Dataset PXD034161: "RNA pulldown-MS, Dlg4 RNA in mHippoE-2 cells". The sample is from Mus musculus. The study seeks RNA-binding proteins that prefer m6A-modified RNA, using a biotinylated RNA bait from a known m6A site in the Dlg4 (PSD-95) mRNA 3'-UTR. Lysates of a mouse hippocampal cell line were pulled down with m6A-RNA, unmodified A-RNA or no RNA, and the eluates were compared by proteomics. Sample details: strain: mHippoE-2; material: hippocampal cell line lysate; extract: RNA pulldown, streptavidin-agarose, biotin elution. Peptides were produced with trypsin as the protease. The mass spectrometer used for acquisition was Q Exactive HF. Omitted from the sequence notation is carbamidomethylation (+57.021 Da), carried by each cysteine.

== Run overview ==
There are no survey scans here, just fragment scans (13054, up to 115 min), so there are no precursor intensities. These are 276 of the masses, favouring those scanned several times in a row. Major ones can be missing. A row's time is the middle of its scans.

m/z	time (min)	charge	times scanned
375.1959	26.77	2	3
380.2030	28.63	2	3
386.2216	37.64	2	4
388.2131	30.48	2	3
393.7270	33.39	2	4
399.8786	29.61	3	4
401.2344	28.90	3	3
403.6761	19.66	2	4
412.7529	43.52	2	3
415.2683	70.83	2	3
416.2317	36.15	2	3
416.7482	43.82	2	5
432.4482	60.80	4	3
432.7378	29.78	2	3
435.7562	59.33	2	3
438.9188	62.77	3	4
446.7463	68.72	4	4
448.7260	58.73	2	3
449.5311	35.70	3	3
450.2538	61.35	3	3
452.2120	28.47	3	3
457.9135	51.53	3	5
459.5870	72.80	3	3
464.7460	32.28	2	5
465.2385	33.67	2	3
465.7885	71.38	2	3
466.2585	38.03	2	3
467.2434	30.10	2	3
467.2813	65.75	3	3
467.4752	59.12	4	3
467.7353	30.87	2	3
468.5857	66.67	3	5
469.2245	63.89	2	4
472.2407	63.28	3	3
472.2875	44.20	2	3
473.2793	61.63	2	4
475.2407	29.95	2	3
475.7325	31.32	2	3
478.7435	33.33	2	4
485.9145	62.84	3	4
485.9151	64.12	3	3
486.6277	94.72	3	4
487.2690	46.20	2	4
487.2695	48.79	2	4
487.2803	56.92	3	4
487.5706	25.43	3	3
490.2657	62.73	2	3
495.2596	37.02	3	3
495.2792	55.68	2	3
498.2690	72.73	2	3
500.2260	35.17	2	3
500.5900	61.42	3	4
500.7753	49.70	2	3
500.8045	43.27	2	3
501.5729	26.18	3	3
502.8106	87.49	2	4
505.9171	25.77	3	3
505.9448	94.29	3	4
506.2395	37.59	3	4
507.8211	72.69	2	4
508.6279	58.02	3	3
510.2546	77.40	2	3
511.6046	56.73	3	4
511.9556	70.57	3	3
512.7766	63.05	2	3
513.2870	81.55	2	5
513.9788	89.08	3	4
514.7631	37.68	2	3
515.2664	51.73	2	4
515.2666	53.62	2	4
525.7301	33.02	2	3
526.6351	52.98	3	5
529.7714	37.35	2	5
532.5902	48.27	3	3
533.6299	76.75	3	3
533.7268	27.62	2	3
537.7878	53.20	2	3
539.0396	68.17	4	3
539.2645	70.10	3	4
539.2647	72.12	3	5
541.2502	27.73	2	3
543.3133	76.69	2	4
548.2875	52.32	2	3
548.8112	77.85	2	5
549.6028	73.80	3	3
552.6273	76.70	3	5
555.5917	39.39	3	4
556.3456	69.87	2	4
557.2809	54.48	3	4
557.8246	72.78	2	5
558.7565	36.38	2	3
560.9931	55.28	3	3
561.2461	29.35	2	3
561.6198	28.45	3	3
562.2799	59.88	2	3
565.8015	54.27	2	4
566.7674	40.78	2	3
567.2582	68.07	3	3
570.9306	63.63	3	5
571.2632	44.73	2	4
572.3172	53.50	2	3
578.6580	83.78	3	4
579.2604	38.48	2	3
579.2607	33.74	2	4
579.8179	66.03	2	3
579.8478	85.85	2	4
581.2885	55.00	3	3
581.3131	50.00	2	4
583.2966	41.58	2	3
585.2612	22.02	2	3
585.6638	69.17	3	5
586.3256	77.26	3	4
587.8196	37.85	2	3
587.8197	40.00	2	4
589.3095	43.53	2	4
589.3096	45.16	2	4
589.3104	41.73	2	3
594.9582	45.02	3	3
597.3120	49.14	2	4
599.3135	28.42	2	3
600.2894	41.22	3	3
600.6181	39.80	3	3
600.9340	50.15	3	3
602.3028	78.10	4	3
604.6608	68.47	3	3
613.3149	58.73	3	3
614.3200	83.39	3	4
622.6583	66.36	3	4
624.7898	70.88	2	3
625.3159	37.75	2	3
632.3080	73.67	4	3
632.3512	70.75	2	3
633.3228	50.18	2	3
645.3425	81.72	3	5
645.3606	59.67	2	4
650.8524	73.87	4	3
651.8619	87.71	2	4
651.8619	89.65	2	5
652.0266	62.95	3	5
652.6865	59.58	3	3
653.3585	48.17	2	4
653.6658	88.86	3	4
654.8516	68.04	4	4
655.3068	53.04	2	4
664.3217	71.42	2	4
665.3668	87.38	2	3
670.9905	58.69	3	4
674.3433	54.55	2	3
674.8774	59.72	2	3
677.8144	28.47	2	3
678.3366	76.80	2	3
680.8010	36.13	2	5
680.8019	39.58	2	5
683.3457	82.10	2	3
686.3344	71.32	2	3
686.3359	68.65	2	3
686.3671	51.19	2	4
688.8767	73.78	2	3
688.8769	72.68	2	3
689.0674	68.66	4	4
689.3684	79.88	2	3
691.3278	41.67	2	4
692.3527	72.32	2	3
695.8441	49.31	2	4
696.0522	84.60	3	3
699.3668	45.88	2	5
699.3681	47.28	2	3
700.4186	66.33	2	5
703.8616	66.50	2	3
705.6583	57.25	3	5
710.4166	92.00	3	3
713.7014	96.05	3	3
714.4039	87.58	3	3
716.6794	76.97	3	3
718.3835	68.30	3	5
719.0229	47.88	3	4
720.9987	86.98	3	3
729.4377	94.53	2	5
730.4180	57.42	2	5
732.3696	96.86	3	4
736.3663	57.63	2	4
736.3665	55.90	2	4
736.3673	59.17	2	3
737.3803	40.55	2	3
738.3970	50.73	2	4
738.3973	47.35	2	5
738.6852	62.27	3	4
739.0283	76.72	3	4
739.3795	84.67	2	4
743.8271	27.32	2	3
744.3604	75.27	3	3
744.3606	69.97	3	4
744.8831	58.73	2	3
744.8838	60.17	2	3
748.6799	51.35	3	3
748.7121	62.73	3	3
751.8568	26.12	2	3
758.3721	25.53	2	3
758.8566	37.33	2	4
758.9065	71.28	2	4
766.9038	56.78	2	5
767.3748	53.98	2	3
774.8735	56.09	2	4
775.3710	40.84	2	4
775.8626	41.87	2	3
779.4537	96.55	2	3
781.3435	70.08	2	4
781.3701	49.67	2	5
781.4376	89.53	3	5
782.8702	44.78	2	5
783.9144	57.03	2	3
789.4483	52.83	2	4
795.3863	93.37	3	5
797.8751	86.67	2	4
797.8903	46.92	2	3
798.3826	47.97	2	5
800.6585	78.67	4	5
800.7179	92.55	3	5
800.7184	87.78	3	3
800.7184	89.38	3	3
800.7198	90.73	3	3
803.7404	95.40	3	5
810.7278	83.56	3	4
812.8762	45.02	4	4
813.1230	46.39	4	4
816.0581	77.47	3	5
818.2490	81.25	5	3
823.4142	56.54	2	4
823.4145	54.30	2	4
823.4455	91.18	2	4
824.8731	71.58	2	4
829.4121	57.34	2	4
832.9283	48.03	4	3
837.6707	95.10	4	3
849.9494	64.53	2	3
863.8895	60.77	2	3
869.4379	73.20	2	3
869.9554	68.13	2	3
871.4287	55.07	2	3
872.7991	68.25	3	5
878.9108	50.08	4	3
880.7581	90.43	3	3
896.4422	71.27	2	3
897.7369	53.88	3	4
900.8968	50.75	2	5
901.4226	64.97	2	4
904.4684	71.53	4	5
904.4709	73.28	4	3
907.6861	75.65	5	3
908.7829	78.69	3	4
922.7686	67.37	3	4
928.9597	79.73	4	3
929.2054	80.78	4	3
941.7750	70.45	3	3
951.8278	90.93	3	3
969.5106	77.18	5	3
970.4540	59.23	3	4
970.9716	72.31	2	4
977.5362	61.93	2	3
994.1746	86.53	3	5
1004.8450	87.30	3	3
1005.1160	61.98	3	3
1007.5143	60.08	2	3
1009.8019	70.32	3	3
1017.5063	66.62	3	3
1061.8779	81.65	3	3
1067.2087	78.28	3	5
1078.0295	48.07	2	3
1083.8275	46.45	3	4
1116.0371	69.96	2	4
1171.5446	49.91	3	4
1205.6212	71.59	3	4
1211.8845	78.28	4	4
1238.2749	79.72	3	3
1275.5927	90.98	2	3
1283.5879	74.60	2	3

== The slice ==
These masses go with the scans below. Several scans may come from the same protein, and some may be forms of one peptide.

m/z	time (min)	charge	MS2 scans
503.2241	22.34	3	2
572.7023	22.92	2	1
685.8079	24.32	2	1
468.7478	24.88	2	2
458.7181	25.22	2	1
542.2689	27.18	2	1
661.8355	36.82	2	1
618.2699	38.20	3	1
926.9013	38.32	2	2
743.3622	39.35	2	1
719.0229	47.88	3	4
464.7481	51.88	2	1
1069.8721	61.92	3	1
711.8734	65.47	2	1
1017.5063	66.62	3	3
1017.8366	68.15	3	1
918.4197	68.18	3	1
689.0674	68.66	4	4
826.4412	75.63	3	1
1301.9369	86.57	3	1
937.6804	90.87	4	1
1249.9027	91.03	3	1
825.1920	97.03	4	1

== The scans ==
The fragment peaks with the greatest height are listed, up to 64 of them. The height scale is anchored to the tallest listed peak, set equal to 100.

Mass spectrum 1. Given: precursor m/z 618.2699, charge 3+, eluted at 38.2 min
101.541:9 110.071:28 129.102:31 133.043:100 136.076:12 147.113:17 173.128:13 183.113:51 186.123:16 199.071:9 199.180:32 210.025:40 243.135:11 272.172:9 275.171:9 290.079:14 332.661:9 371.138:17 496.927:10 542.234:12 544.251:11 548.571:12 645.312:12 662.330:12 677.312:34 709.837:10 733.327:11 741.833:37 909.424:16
Sequence: [Gln->pyro-Glu]-QVCEDSLETEKM[Oxidation]EQK [probable, 90%]
Fragment annotation: 129.102 (y1-H2O), 133.043 (immonium C(cam)), 147.113 (y1), 183.113 (a2), 275.171 (y2), 371.138 (b3), 645.312 (y11-CH4SO++), 677.312 (y11++), 709.837 (y12-CH4SO++), 733.327 (y12-NH3++), 741.833 (y12++), 909.424 (y7)

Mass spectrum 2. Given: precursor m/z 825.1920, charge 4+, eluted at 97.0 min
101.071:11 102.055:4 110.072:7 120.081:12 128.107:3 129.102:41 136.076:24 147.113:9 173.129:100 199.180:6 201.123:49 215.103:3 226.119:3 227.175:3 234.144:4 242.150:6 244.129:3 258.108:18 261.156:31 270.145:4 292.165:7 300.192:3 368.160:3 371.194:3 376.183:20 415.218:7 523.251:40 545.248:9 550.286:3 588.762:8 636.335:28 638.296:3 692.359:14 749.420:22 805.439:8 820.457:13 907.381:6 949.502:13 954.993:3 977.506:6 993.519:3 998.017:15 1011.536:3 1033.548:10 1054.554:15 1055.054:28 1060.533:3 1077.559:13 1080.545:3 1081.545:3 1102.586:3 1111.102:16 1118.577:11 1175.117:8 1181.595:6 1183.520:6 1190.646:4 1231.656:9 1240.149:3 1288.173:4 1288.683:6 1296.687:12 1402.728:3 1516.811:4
Sequence: SIVDYKPSLDLLEQQHQLIQEALIFDNK [secure, 99%]
Fragment annotation: 101.071 (immonium Q), 102.055 (immonium E), 110.072 (immonium H), 120.081 (immonium F), 129.102 (y1-H2O), 136.076 (immonium Y), 147.113 (y1), 173.129 (a2), 199.180 (int LL-CO), 201.123 (b2), 215.103 (int VD), 227.175 (int LL), 242.150 (int QL), 244.129 (y2-NH3), 258.108 (int EQ), 261.156 (y2), 292.165 (int YK), 300.192 (b3), 371.194 (int LEQ), 376.183 (y3), 415.218 (b4), 523.251 (y4), 636.335 (y5), 749.420 (y6), 820.457 (y7), 949.502 (y8), 977.506 (y16++), 998.017 (b17++), 1054.554 (b18++), 1055.054 (b18++ iso1), 1060.533 (y9-NH3), 1077.559 (y9), 1102.586 (b19-NH3++), 1111.102 (b19++), 1118.577 (b10), 1175.117 (b20++), 1190.646 (y10), 1231.656 (b11), 1288.173 (y22-NH3++), 1288.683 (y22-NH3++ iso1), 1296.687 (y22++)

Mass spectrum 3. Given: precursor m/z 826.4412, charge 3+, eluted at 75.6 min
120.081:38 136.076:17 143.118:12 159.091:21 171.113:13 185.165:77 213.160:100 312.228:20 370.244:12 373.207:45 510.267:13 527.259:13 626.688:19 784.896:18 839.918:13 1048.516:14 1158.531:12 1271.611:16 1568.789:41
Sequence: VIVAGGLGNQPTVLETAEAFHPEK [probable, 90%]
Fragment annotation: 120.081 (immonium F), 143.118 (int VA-CO), 171.113 (int VA), 185.165 (a2), 213.160 (b2), 312.228 (b3), 373.207 (y3), 510.267 (y4), 784.896 (y14++), 839.918 (y15-H2O++), 1158.531 (y10), 1271.611 (y11), 1568.789 (y14)

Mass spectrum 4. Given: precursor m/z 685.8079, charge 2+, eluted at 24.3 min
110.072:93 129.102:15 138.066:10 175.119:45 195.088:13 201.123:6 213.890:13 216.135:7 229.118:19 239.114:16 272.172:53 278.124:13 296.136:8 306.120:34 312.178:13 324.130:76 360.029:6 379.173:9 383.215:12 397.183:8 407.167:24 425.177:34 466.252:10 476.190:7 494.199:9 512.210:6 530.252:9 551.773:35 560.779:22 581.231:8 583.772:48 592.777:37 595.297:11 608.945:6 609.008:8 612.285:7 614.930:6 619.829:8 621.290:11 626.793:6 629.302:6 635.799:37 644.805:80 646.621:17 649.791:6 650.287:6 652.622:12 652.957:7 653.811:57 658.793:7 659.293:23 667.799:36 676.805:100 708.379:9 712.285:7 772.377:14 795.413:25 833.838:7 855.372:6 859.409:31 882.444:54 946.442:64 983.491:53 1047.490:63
Sequence: EGHTSSLEM[Oxidation]AHR [secure, 99%]
Fragment annotation: 110.072 (immonium H), 175.119 (y1), 195.088 (int GH), 201.123 (int SL), 239.114 (int HT), 296.136 (a3), 306.120 (b3-H2O), 312.178 (y2), 324.130 (b3), 383.215 (y3), 397.183 (a4), 407.167 (b4-H2O), 425.177 (b4), 466.252 (y4-CH4SO), 494.199 (b5-H2O), 512.210 (b5), 530.252 (y4), 560.779 (y10-CH4SO++), 581.231 (b6-H2O), 583.772 (y10-H2O++), 592.777 (y10++), 595.297 (y5-CH4SO), 612.285 (y11-H2O++), 621.290 (y11++), 653.811 (precursor-CH4SO++), 659.293 (y5), 676.805 (precursor-H2O++), 708.379 (y6-CH4SO), 772.377 (y6), 795.413 (y7-CH4SO), 859.409 (y7), 882.444 (y8-CH4SO), 946.442 (y8), 983.491 (y9-CH4SO), 1047.490 (y9)

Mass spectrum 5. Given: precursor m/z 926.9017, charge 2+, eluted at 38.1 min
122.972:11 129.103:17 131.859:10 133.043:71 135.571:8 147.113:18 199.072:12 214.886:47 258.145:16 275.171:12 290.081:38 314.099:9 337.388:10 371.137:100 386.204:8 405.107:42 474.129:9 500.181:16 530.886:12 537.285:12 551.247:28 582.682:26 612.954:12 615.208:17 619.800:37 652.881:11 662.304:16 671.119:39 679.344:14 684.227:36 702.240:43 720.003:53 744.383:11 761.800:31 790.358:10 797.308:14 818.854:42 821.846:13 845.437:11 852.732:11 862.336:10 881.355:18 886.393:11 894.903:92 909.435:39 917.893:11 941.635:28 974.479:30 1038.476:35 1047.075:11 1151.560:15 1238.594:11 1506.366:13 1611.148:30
The same neutral mass as scan 1, at another charge and at about the same time. The peaks in common include scan 1's b3, y1, y2 and y7.
Sequence: [Gln->pyro-Glu]-QVCEDSLETEKM[Oxidation]EQK [secure, 99%]
Fragment annotation: 129.103 (y1-H2O), 133.043 (immonium C(cam)), 147.113 (y1), 258.145 (y2-NH3), 275.171 (y2), 371.137 (b3), 386.204 (y3-H2O), 405.107 (int CED), 500.181 (b4), 551.247 (y4), 615.208 (b5), 619.800 (y10++), 679.344 (y5), 684.227 (b6-H2O), 702.240 (b6), 797.308 (b7-H2O), 821.846 (y13++), 845.437 (y7-CH4SO), 894.903 (precursor-CH4SO++), 909.435 (y7), 917.893 (precursor-H2O++), 974.479 (y8-CH4SO), 1038.476 (y8), 1151.560 (y9), 1238.594 (y10)

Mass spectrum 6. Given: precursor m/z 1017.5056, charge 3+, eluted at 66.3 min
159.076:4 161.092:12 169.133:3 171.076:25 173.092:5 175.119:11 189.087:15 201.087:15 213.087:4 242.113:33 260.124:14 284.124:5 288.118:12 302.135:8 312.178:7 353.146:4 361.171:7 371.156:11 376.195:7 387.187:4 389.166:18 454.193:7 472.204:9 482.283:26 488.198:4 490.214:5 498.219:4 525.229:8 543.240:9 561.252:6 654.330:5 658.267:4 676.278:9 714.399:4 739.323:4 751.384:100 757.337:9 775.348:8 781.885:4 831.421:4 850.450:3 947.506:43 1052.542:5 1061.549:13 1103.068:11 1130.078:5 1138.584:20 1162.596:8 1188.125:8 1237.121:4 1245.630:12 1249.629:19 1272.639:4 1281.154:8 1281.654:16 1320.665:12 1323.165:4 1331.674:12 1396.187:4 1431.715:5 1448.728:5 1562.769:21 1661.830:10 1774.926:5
Sequence: TSAETADVATSELLVNQASTNPVPGDGLHR [secure, 99%]
Fragment annotation: 159.076 (int SA), 161.092 (a2), 171.076 (b2-H2O), 173.092 (int TA), 175.119 (y1), 189.087 (b2), 201.087 (int AE), 242.113 (b3-H2O), 260.124 (b3), 284.124 (int AET-H2O), 288.118 (int SAE), 302.135 (int AET), 312.178 (y2), 361.171 (a4), 371.156 (b4-H2O), 376.195 (y7++), 387.187 (int TADV), 389.166 (b4), 472.204 (b5-H2O), 482.283 (y4), 490.214 (b5), 543.240 (b6-H2O), 561.252 (b6), 654.330 (y6), 658.267 (b7-H2O), 676.278 (b7), 751.384 (y7), 757.337 (b8-H2O), 775.348 (b8), 781.885 (y15++), 831.421 (y16++), 850.450 (y8), 947.506 (y9), 1052.542 (y20++), 1061.549 (y10), 1103.068 (y21++), 1130.078 (y22-NH3++), 1138.584 (y22++), 1162.596 (y11), 1188.125 (y23++), 1237.121 (y24-NH3++), 1245.630 (y24++), 1249.629 (y12), 1272.639 (y25-NH3++), 1281.154 (y25++), 1281.654 (y25++ iso1), 1320.665 (y13), 1323.165 (y26-NH3++), 1331.674 (y26++), 1396.187 (y27++), 1431.715 (y28++), 1448.728 (y14), 1562.769 (y15), 1661.830 (y16), 1774.926 (y17)

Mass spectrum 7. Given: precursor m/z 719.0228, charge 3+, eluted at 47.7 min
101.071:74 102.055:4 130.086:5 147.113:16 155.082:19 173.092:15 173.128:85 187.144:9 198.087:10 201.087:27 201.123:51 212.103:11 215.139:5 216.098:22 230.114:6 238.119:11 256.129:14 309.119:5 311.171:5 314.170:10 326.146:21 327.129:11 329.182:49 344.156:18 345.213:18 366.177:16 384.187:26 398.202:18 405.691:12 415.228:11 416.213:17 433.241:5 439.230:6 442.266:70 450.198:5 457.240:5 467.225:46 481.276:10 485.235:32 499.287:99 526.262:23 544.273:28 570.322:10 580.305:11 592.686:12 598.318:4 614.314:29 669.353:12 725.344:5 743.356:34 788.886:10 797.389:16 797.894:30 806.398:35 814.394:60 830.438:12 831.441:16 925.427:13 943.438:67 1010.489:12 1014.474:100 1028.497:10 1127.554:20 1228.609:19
Sequence: SLQSQPGTQTLAEAEDGPPTK [secure, 99%]
Fragment annotation: 101.071 (immonium Q), 102.055 (immonium E), 130.086 (y1-NH3), 147.113 (y1), 155.082 (int PG), 173.092 (int AE-CO), 173.128 (a2), 187.144 (int TL-CO), 198.087 (int QS-H2O), 201.087 (int AE), 201.123 (b2), 212.103 (int TQ-H2O), 215.139 (int TL), 216.098 (int QS), 230.114 (int TQ), 238.119 (int PGT-H2O), 256.129 (int PGT), 311.171 (b3-H2O), 314.170 (int LAE), 326.146 (int QSQ-H2O), 329.182 (b3), 344.156 (int QSQ), 345.213 (y3), 384.187 (int QPGT), 398.202 (b4-H2O), 416.213 (b4), 442.266 (y4), 457.240 (int LQSQ), 481.276 (y5-H2O), 485.235 (int PGTQT), 499.287 (y5), 526.262 (b5-H2O), 544.273 (b5), 598.318 (int PGTQTL), 614.314 (y6), 725.344 (y7-H2O), 743.356 (y7), 797.389 (y16-H2O++), 797.894 (y16-H2O++ iso1), 806.398 (y16++), 814.394 (y8), 925.427 (y9-H2O), 943.438 (y9), 1010.489 (b10-H2O), 1014.474 (y10), 1028.497 (b10), 1127.554 (y11), 1228.609 (y12)

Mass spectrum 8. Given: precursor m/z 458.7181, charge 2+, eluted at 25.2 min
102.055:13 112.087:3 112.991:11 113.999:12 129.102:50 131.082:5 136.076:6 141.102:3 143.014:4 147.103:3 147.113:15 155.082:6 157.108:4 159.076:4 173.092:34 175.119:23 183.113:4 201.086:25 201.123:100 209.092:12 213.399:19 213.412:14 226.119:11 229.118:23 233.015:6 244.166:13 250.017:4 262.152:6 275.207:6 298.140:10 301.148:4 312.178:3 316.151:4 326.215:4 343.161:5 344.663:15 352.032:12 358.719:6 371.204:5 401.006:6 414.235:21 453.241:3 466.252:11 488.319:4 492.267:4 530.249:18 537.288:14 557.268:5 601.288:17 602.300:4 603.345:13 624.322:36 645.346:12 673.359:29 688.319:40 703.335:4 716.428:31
Sequence: DLSAAM[Oxidation]HR [secure, 99%]
Fragment annotation: 112.087 (immonium R-NH3), 157.108 (y1-H2O), 175.119 (y1), 201.123 (a2), 229.118 (b2), 298.140 (b3-H2O), 301.148 (y5++), 312.178 (y2), 316.151 (b3), 344.663 (y6++), 466.252 (y4-CH4SO), 530.249 (y4), 537.288 (y5-CH4SO), 601.288 (y5), 624.322 (y6-CH4SO), 688.319 (y6)

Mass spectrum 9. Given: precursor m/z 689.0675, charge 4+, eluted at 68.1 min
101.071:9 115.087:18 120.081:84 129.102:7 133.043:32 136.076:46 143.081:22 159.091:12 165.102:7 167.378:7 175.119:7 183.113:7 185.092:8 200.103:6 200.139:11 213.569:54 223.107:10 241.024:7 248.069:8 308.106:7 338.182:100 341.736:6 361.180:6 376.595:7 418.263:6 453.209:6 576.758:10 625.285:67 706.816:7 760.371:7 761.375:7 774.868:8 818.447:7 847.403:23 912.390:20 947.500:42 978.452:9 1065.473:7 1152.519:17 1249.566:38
Sequence: AAGSPHLALEFCSYPSSMSGHIDYR [secure, 99%]
Fragment annotation: 115.087 (a2), 120.081 (immonium F), 133.043 (immonium C(cam)), 136.076 (immonium Y), 143.081 (b2), 175.119 (y1), 185.092 (int SP), 200.103 (b3), 248.069 (int CS), 308.106 (int FC), 338.182 (y2), 453.209 (y3), 576.758 (y10++), 625.285 (y11++), 706.816 (y12++), 760.371 (y6), 818.447 (b9), 847.403 (y7), 947.500 (b10), 978.452 (y8), 1065.473 (y9), 1152.519 (y10), 1249.566 (y11)

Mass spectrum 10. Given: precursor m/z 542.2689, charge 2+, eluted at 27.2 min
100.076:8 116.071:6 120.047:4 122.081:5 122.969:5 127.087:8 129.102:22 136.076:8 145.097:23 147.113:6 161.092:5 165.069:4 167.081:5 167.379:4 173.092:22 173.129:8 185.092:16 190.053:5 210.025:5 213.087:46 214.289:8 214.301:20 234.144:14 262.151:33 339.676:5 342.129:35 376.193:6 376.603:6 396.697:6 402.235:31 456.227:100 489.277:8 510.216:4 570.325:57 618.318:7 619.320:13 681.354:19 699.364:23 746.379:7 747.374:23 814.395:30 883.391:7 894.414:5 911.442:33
Sequence: ATPDEPAPASK [secure, 99%]
Fragment annotation: 129.102 (y1-H2O), 145.097 (a2), 147.113 (y1), 173.092 (b2), 185.092 (int PD-CO), 213.087 (int PD), 234.144 (y2), 342.129 (int PDE), 402.235 (y4), 456.227 (y9++), 510.216 (int PDEPA), 570.325 (y6), 681.354 (y7-H2O), 699.364 (y7), 814.395 (y8), 894.414 (y9-NH3), 911.442 (y9)
Likely interfering peptide: STM[Oxidation]QELNSR, charge 2, m/z 541.25; its peaks: 262.151 (y2), 376.193 (y3), 489.277 (y4), 618.318 (y5), 746.379 (y6)

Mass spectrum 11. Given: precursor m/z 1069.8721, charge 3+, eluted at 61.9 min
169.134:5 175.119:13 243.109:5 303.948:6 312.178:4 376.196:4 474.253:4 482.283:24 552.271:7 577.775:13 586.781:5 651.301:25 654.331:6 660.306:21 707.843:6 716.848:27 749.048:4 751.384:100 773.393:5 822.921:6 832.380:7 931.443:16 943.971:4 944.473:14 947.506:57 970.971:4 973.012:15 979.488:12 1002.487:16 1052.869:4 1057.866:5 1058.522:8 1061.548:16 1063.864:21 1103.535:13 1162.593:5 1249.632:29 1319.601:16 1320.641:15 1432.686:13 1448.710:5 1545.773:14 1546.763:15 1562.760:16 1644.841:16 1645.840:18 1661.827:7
Sequence: RTSAETADVATSELLVNQASTNPVPGDGLHR picked at isotope +1 [secure, 99%]
Fragment annotation: 175.119 (y1), 243.109 (int NQ), 312.178 (y2), 376.196 (y7++), 474.253 (y9++), 482.283 (y4), 552.271 (b11++), 586.781 (b12-H2O++), 651.301 (b13-H2O++), 654.331 (y6), 660.306 (b13++), 707.843 (b14-H2O++), 716.848 (b14++), 751.384 (y7), 773.393 (b15++), 822.921 (b16++), 832.380 (b8), 931.443 (b9), 943.971 (b18++), 944.473 (b18++ iso1), 947.506 (y9), 970.971 (b19-NH3++), 979.488 (b19++), 1002.487 (b10), 1061.548 (y10), 1063.864 (precursor-NH3+++), 1103.535 (b11), 1162.593 (y11), 1249.632 (y12), 1319.601 (b13), 1320.641 (y13), 1432.686 (b14), 1448.710 (y14), 1545.773 (b15), 1546.763 (b15 iso1), 1562.760 (y15), 1644.841 (b16), 1645.840 (b16 iso1), 1661.827 (y16)

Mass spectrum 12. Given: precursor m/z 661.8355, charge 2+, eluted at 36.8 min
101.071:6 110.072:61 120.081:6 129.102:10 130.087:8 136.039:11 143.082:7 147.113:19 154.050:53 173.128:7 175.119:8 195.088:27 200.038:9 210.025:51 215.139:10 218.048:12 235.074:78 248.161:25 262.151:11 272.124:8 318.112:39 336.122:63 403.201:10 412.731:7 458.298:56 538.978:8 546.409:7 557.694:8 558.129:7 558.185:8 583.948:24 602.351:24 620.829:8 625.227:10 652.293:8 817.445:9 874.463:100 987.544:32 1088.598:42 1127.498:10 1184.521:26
Sequence: SM[Oxidation]TLGSQGSPITK [secure, 99%]
Fragment annotation: 101.071 (immonium Q), 129.102 (y1-H2O), 130.087 (y1-NH3), 147.113 (y1), 215.139 (int TL), 235.074 (b2), 248.161 (y2), 272.124 (b3-CH4SO), 318.112 (b3-H2O), 336.122 (b3), 458.298 (y4), 602.351 (y6), 817.445 (y8), 874.463 (y9), 987.544 (y10), 1088.598 (y11)

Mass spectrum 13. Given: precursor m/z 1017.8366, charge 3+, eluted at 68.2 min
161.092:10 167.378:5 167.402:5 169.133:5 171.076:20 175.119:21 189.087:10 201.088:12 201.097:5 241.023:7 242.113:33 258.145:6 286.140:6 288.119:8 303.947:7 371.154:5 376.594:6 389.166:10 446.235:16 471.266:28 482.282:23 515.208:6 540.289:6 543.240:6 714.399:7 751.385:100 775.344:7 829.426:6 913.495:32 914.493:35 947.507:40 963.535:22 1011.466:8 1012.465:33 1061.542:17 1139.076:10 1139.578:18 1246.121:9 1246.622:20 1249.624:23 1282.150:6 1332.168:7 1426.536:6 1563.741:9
Relative to scan 6, the neutral mass is about 0.99 Da heavier. Shared peaks include scan 6's b4, b8, y1, y4, y7, y9, y10 and y12. Shifted by that mass, divided by the ion's charge: that scan's y15 to 1563.741, y22++ to 1139.076, y24++ to 1246.121, y26++ to 1332.168.
Sequence: TSAETADVATSELLVN[Deamidated]QASTNPVPGDGLHR [favoured, 70%]; alternatively TSAETADVATSELLVNQ[Deamidated]ASTNPVPGDGLHR [outside chance, 15%]; alternatively something else [outside chance, 15%]
Fragment annotation for the leading candidate: 161.092 (a2), 171.076 (b2-H2O), 175.119 (y1), 189.087 (b2), 201.088 (int AE), 242.113 (b3-H2O), 286.140 (int ADV), 288.119 (int SAE), 371.154 (b4-H2O), 389.166 (b4), 482.282 (y4), 543.240 (b6-H2O), 751.385 (y7), 775.344 (b8), 947.507 (y9), 1061.542 (y10), 1139.076 (y22++), 1139.578 (y22++ iso1), 1246.121 (y24++), 1246.622 (y24++ iso1), 1249.624 (y12), 1332.168 (y26++), 1563.741 (y15)

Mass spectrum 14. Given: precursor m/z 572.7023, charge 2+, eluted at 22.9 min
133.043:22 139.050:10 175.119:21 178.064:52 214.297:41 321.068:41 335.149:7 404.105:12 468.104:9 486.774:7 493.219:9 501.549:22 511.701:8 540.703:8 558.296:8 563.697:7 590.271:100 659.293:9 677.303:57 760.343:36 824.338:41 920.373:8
Sequence: CCM[Oxidation]SPGTCR [secure, 99%]
Fragment annotation: 133.043 (a1), 175.119 (y1), 321.068 (b2), 335.149 (y2), 404.105 (b3-CH4SO), 468.104 (b3), 493.219 (y4), 540.703 (precursor-CH4SO++), 563.697 (precursor-H2O++), 590.271 (y5), 659.293 (y6-H2O), 677.303 (y6), 760.343 (y7-CH4SO), 824.338 (y7), 920.373 (y8-CH4SO)

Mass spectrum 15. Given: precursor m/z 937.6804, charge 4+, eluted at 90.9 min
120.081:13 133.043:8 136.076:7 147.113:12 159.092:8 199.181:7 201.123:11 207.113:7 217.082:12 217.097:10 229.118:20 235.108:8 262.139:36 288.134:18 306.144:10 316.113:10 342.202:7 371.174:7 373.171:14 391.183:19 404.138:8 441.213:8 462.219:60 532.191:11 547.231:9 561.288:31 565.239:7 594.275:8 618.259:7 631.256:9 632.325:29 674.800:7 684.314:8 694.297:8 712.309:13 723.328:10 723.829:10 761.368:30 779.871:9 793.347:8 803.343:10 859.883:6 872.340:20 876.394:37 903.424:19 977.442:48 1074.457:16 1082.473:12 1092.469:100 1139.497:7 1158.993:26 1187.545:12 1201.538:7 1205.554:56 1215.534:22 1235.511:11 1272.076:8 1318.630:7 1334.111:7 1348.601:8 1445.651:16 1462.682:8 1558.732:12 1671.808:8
Sequence: FSAYGWCPLGPQCPQSHDIDLIIDTDEAVAEDK [secure, 99%]
Fragment annotation: 120.081 (immonium F), 133.043 (immonium C(cam)), 136.076 (immonium Y), 147.113 (y1), 159.092 (immonium W), 201.123 (int DI-CO), 207.113 (a2), 217.082 (int DT), 217.097 (b2-H2O), 229.118 (int DI), 235.108 (b2), 262.139 (y2), 288.134 (b3-H2O), 306.144 (b3), 316.113 (int DEA), 342.202 (int IDL), 371.174 (int CPL), 373.171 (y3-H2O), 391.183 (y3), 404.138 (int GWC), 462.219 (y4), 561.288 (y5), 565.239 (int PQSHD), 594.275 (y11-H2O++), 632.325 (y6), 684.314 (a6), 694.297 (b6-H2O), 712.309 (b6), 761.368 (y7), 872.340 (b7), 876.394 (y8), 977.442 (y9), 1074.457 (y10-H2O), 1082.473 (b9), 1092.469 (y10), 1139.497 (b10), 1158.993 (b20++), 1187.545 (y11-H2O), 1205.554 (y11), 1215.534 (b21++), 1272.076 (b22++), 1318.630 (y12)

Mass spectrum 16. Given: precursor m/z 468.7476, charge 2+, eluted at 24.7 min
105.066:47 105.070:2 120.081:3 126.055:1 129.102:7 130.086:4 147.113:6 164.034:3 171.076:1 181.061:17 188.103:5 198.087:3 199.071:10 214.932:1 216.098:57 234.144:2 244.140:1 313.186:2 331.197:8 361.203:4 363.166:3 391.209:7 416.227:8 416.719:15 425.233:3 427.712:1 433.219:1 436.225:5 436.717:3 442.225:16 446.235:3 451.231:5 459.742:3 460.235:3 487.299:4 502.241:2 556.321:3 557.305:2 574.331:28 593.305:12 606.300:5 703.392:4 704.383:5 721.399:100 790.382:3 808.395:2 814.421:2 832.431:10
Sequence: SQFSRPSK [secure, 99%]
Fragment annotation: 120.081 (immonium F), 129.102 (y1-H2O), 130.086 (y1-NH3), 147.113 (y1), 188.103 (a2), 198.087 (b2-H2O), 199.071 (b2-NH3), 216.098 (b2), 234.144 (y2), 244.140 (int SR), 313.186 (y3-H2O), 331.197 (y3), 361.203 (y6++), 363.166 (b3), 391.209 (int FSR), 416.227 (y7-H2O++), 416.719 (y7-NH3++), 425.233 (y7++), 459.742 (precursor-H2O++), 460.235 (precursor-NH3++), 487.299 (y4), 556.321 (y5-H2O), 557.305 (y5-NH3), 574.331 (y5), 606.300 (b5), 703.392 (y6-H2O), 721.399 (y6), 790.382 (b7), 832.431 (y7-NH3)

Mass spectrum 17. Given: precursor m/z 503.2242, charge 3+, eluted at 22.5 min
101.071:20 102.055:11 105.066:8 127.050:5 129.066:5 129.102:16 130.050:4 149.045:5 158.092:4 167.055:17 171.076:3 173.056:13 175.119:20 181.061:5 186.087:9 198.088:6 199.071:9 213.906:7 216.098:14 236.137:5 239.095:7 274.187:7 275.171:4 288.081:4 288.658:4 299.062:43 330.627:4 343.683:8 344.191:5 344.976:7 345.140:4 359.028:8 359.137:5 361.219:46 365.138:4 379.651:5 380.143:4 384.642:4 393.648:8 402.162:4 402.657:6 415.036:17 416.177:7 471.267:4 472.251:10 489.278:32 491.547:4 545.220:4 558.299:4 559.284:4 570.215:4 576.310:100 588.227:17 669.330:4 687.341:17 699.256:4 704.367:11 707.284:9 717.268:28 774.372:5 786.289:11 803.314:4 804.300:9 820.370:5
Sequence: GN[Deamidated]DKGDESQSQSVR [secure, 98%]
Fragment annotation: 101.071 (immonium Q), 102.055 (immonium E), 158.092 (y1-NH3), 173.056 (b2), 175.119 (y1), 198.088 (int SQ-H2O), 216.098 (int SQ), 236.137 (y4-H2O++), 274.187 (y2), 288.081 (b3), 288.658 (y5++), 343.683 (y6-H2O++), 344.191 (y3-NH3), 345.140 (int ESQ), 359.137 (b7++), 361.219 (y3), 393.648 (b8-H2O++), 402.657 (b8++), 416.177 (b4), 471.267 (y4-H2O), 472.251 (y4-NH3), 489.278 (y4), 558.299 (y5-H2O), 559.284 (y5-NH3), 570.215 (b6-H2O), 576.310 (y5), 588.227 (b6), 687.341 (y6-NH3), 699.256 (b7-H2O), 704.367 (y6), 717.268 (b7), 774.372 (y7-NH3), 786.289 (b8-H2O), 804.300 (b8)

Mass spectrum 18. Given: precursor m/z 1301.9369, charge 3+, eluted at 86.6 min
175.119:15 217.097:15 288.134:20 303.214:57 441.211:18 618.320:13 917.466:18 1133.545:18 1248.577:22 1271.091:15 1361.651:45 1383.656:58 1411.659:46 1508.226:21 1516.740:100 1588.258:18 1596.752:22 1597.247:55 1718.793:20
Relative to scan 15, this peptide measures about 156.10 Da heavier. Moved by the same mass: scan 15's y1 to 303.214 (y2 here), y4 to 618.320 (y5 here), y7 to 917.466 (y8 here), y9 to 1133.545 (y10 here), y10 to 1248.577 (y11 here).
Sequence: FSAYGWCPLGPQCPQSHDIDLIIDTDEAVAEDKR [probable, 90%]
Fragment annotation: 175.119 (y1), 217.097 (b2-H2O), 288.134 (b3-H2O), 303.214 (y2), 618.320 (y5), 917.466 (y8), 1133.545 (y10), 1248.577 (y11), 1361.651 (y12), 1411.659 (y25++), 1508.226 (y27-NH3++), 1516.740 (y27++), 1588.258 (y28-NH3++), 1596.752 (y28++), 1597.247 (y28++ iso1)

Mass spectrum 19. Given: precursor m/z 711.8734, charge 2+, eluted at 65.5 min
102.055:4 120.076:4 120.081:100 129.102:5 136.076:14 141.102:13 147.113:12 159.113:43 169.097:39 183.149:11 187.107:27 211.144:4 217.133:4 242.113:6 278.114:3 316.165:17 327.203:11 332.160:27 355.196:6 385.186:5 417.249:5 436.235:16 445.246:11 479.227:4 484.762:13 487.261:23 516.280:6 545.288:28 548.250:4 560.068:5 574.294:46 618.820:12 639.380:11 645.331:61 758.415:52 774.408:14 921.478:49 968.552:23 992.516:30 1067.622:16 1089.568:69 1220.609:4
Sequence: VSFPAYLASPAGSR [secure, 99%]
Fragment annotation: 120.081 (immonium F), 136.076 (immonium Y), 159.113 (a2), 169.097 (b2-H2O), 187.107 (b2), 316.165 (b3-H2O), 332.160 (int SFP), 445.246 (int PAYL), 479.227 (int FPAY), 487.261 (y5), 516.280 (int PAYLA), 545.288 (y11++), 574.294 (y6), 618.820 (y12++), 645.331 (y7), 758.415 (y8), 921.478 (y9), 992.516 (y10), 1089.568 (y11)

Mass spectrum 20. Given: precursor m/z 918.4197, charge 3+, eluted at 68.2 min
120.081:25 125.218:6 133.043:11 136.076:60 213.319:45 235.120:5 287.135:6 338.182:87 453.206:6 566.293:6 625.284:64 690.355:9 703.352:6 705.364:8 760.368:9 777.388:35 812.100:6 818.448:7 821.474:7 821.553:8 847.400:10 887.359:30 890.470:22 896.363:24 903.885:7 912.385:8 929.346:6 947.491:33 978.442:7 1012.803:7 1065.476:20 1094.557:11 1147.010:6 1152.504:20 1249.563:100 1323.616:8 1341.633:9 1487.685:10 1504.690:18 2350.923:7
The same neutral mass as scan 9, at another charge and at about the same time. Recurring here: scan 9's y3, y6, y7, y8, y9, y10, y11 and y11++.
Sequence: AAGSPHLALEFCSYPSSMSGHIDYR [secure, 99%]
Fragment annotation: 120.081 (immonium F), 133.043 (immonium C(cam)), 136.076 (immonium Y), 235.120 (int PH), 287.135 (b4), 338.182 (y2), 453.206 (y3), 566.293 (y4), 625.284 (y11++), 703.352 (y5), 705.364 (b8), 760.368 (y6), 818.448 (b9), 847.400 (y7), 903.885 (y15++), 947.491 (b10), 978.442 (y8), 1065.476 (y9), 1094.557 (b11), 1152.504 (y10), 1249.563 (y11), 1323.616 (b13-H2O), 1341.633 (b13), 1504.690 (b14)

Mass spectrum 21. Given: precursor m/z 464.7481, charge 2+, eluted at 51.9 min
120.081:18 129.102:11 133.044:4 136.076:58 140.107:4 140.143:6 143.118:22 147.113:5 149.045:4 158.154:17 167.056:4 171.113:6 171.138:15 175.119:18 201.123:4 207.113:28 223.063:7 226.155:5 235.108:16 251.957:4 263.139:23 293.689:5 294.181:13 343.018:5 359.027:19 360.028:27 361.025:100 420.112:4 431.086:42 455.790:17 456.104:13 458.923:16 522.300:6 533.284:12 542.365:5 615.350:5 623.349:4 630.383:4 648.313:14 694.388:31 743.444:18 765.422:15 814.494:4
Sequence: YAATSFLR [secure, 99%]
Fragment annotation: 120.081 (immonium F), 136.076 (immonium Y), 175.119 (y1), 207.113 (a2), 235.108 (b2), 522.300 (y4), 623.349 (y5), 694.388 (y6), 765.422 (y7)

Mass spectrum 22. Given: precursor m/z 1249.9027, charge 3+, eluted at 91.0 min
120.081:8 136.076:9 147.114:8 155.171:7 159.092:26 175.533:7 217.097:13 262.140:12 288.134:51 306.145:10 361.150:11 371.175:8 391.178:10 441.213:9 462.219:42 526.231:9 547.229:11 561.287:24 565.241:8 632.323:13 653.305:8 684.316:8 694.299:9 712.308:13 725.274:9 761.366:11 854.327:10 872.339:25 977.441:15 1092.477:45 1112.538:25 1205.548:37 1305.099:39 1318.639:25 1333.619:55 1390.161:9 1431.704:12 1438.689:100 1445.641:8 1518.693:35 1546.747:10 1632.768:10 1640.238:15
Same neutral mass as scan 15, at another charge and at about the same time. Recurring here: scan 15's y4, y5, y6, y7, y9, y10, y11 and y12.
Sequence: FSAYGWCPLGPQCPQSHDIDLIIDTDEAVAEDK [secure, 99%]
Fragment annotation: 120.081 (immonium F), 136.076 (immonium Y), 147.114 (y1), 159.092 (immonium W), 217.097 (b2-H2O), 262.140 (y2), 288.134 (b3-H2O), 306.145 (b3), 371.175 (int CPL), 391.178 (y3), 462.219 (y4), 526.231 (b5), 561.287 (y5), 632.323 (y6), 653.305 (int PLGPQC), 684.316 (a6), 694.299 (b6-H2O), 712.308 (b6), 761.366 (y7), 854.327 (b7-H2O), 872.339 (b7), 977.441 (y9), 1092.477 (y10), 1112.538 (y20++), 1205.548 (y11), 1305.099 (y23++), 1318.639 (y12), 1333.619 (y24++), 1390.161 (y25++), 1431.704 (y13), 1438.689 (y26++), 1518.693 (y27++), 1546.747 (y14), 1640.238 (y29++)

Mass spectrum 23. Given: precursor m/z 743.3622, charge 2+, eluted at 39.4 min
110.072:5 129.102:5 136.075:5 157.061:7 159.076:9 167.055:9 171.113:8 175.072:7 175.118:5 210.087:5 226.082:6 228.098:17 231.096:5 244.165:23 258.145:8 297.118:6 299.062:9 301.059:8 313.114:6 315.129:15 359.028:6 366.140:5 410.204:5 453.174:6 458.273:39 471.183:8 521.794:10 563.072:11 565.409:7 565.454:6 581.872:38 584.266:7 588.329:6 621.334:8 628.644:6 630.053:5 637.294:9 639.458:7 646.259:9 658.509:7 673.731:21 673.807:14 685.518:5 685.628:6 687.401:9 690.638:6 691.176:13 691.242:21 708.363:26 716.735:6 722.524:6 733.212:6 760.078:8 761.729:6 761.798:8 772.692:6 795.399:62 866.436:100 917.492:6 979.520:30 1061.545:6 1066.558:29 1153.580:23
Sequence: ASSSSSIASSYPVSR [secure, 99%]
Fragment annotation: 136.075 (immonium Y), 157.061 (int SS-H2O), 159.076 (b2), 175.072 (int SS), 175.118 (y1), 228.098 (b3-H2O), 315.129 (b4-H2O), 458.273 (y4), 621.334 (y5), 708.363 (y6), 795.399 (y7), 866.436 (y8), 979.520 (y9), 1066.558 (y10), 1153.580 (y11)

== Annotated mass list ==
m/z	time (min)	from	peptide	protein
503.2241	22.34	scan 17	GN[Deamidated]DKGDESQSQSVR	Toe1
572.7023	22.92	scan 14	CCM[Oxidation]SPGTCR	Toe1
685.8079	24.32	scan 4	EGHTSSLEM[Oxidation]AHR	Toe1
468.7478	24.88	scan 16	SQFSRPSK	Toe1
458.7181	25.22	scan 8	DLSAAM[Oxidation]HR	Arhgef17
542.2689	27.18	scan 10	ATPDEPAPASK	Arhgef17
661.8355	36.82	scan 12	SM[Oxidation]TLGSQGSPITK	Arhgef17
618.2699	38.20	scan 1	[Gln->pyro-Glu]-QVCEDSLETEKM[Oxidation]EQK	Toe1
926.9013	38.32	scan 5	[Gln->pyro-Glu]-QVCEDSLETEKM[Oxidation]EQK	Toe1
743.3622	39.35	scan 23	ASSSSSIASSYPVSR	Arhgef17
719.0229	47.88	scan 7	SLQSQPGTQTLAEAEDGPPTK	Toe1
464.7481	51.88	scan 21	YAATSFLR	Klhdc8a
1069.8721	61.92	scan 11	RTSAETADVATSELLVNQASTNPVPGDGLHR picked at isotope +1	Toe1
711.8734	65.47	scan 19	VSFPAYLASPAGSR	Arhgef17
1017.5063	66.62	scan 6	TSAETADVATSELLVNQASTNPVPGDGLHR	Toe1
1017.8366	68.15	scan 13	TSAETADVATSELLVN[Deamidated]QASTNPVPGDGLHR (site uncertain)	Toe1
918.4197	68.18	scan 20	AAGSPHLALEFCSYPSSMSGHIDYR	Toe1
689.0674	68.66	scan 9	AAGSPHLALEFCSYPSSMSGHIDYR	Toe1
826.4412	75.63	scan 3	VIVAGGLGNQPTVLETAEAFHPEK	Klhdc8a
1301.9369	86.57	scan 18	FSAYGWCPLGPQCPQSHDIDLIIDTDEAVAEDKR	Toe1
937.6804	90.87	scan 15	FSAYGWCPLGPQCPQSHDIDLIIDTDEAVAEDK	Toe1
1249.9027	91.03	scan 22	FSAYGWCPLGPQCPQSHDIDLIIDTDEAVAEDK	Toe1
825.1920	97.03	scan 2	SIVDYKPSLDLLEQQHQLIQEALIFDNK	Actn4

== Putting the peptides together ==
- Scans 1, 4, 5, 6, 7, 9, 11, 13, 14, 15, 16, 17, 18, 20 and 22: 11 peptides of Target of EGR1 protein 1 (Toe1, Q9D2E2). These scans cover residues 161-174, 260-293, 304-337, 349-384, 398-440 and 491-498 of its 511 residues.
- Scans 3 and 21: 2 peptides of Kelch domain-containing protein 8A (Klhdc8a, Q91XA8). These scans cover residues 166-173 and 280-303 of its 350 residues.
- Scans 8, 10, 12, 19 and 23: 5 peptides of Rho guanine nucleotide exchange factor 17 (Arhgef17, Q80U35). These scans cover residues 229-243, 369-382, 1040-1050, 1403-1410 and 1805-1817 of its 2057 residues.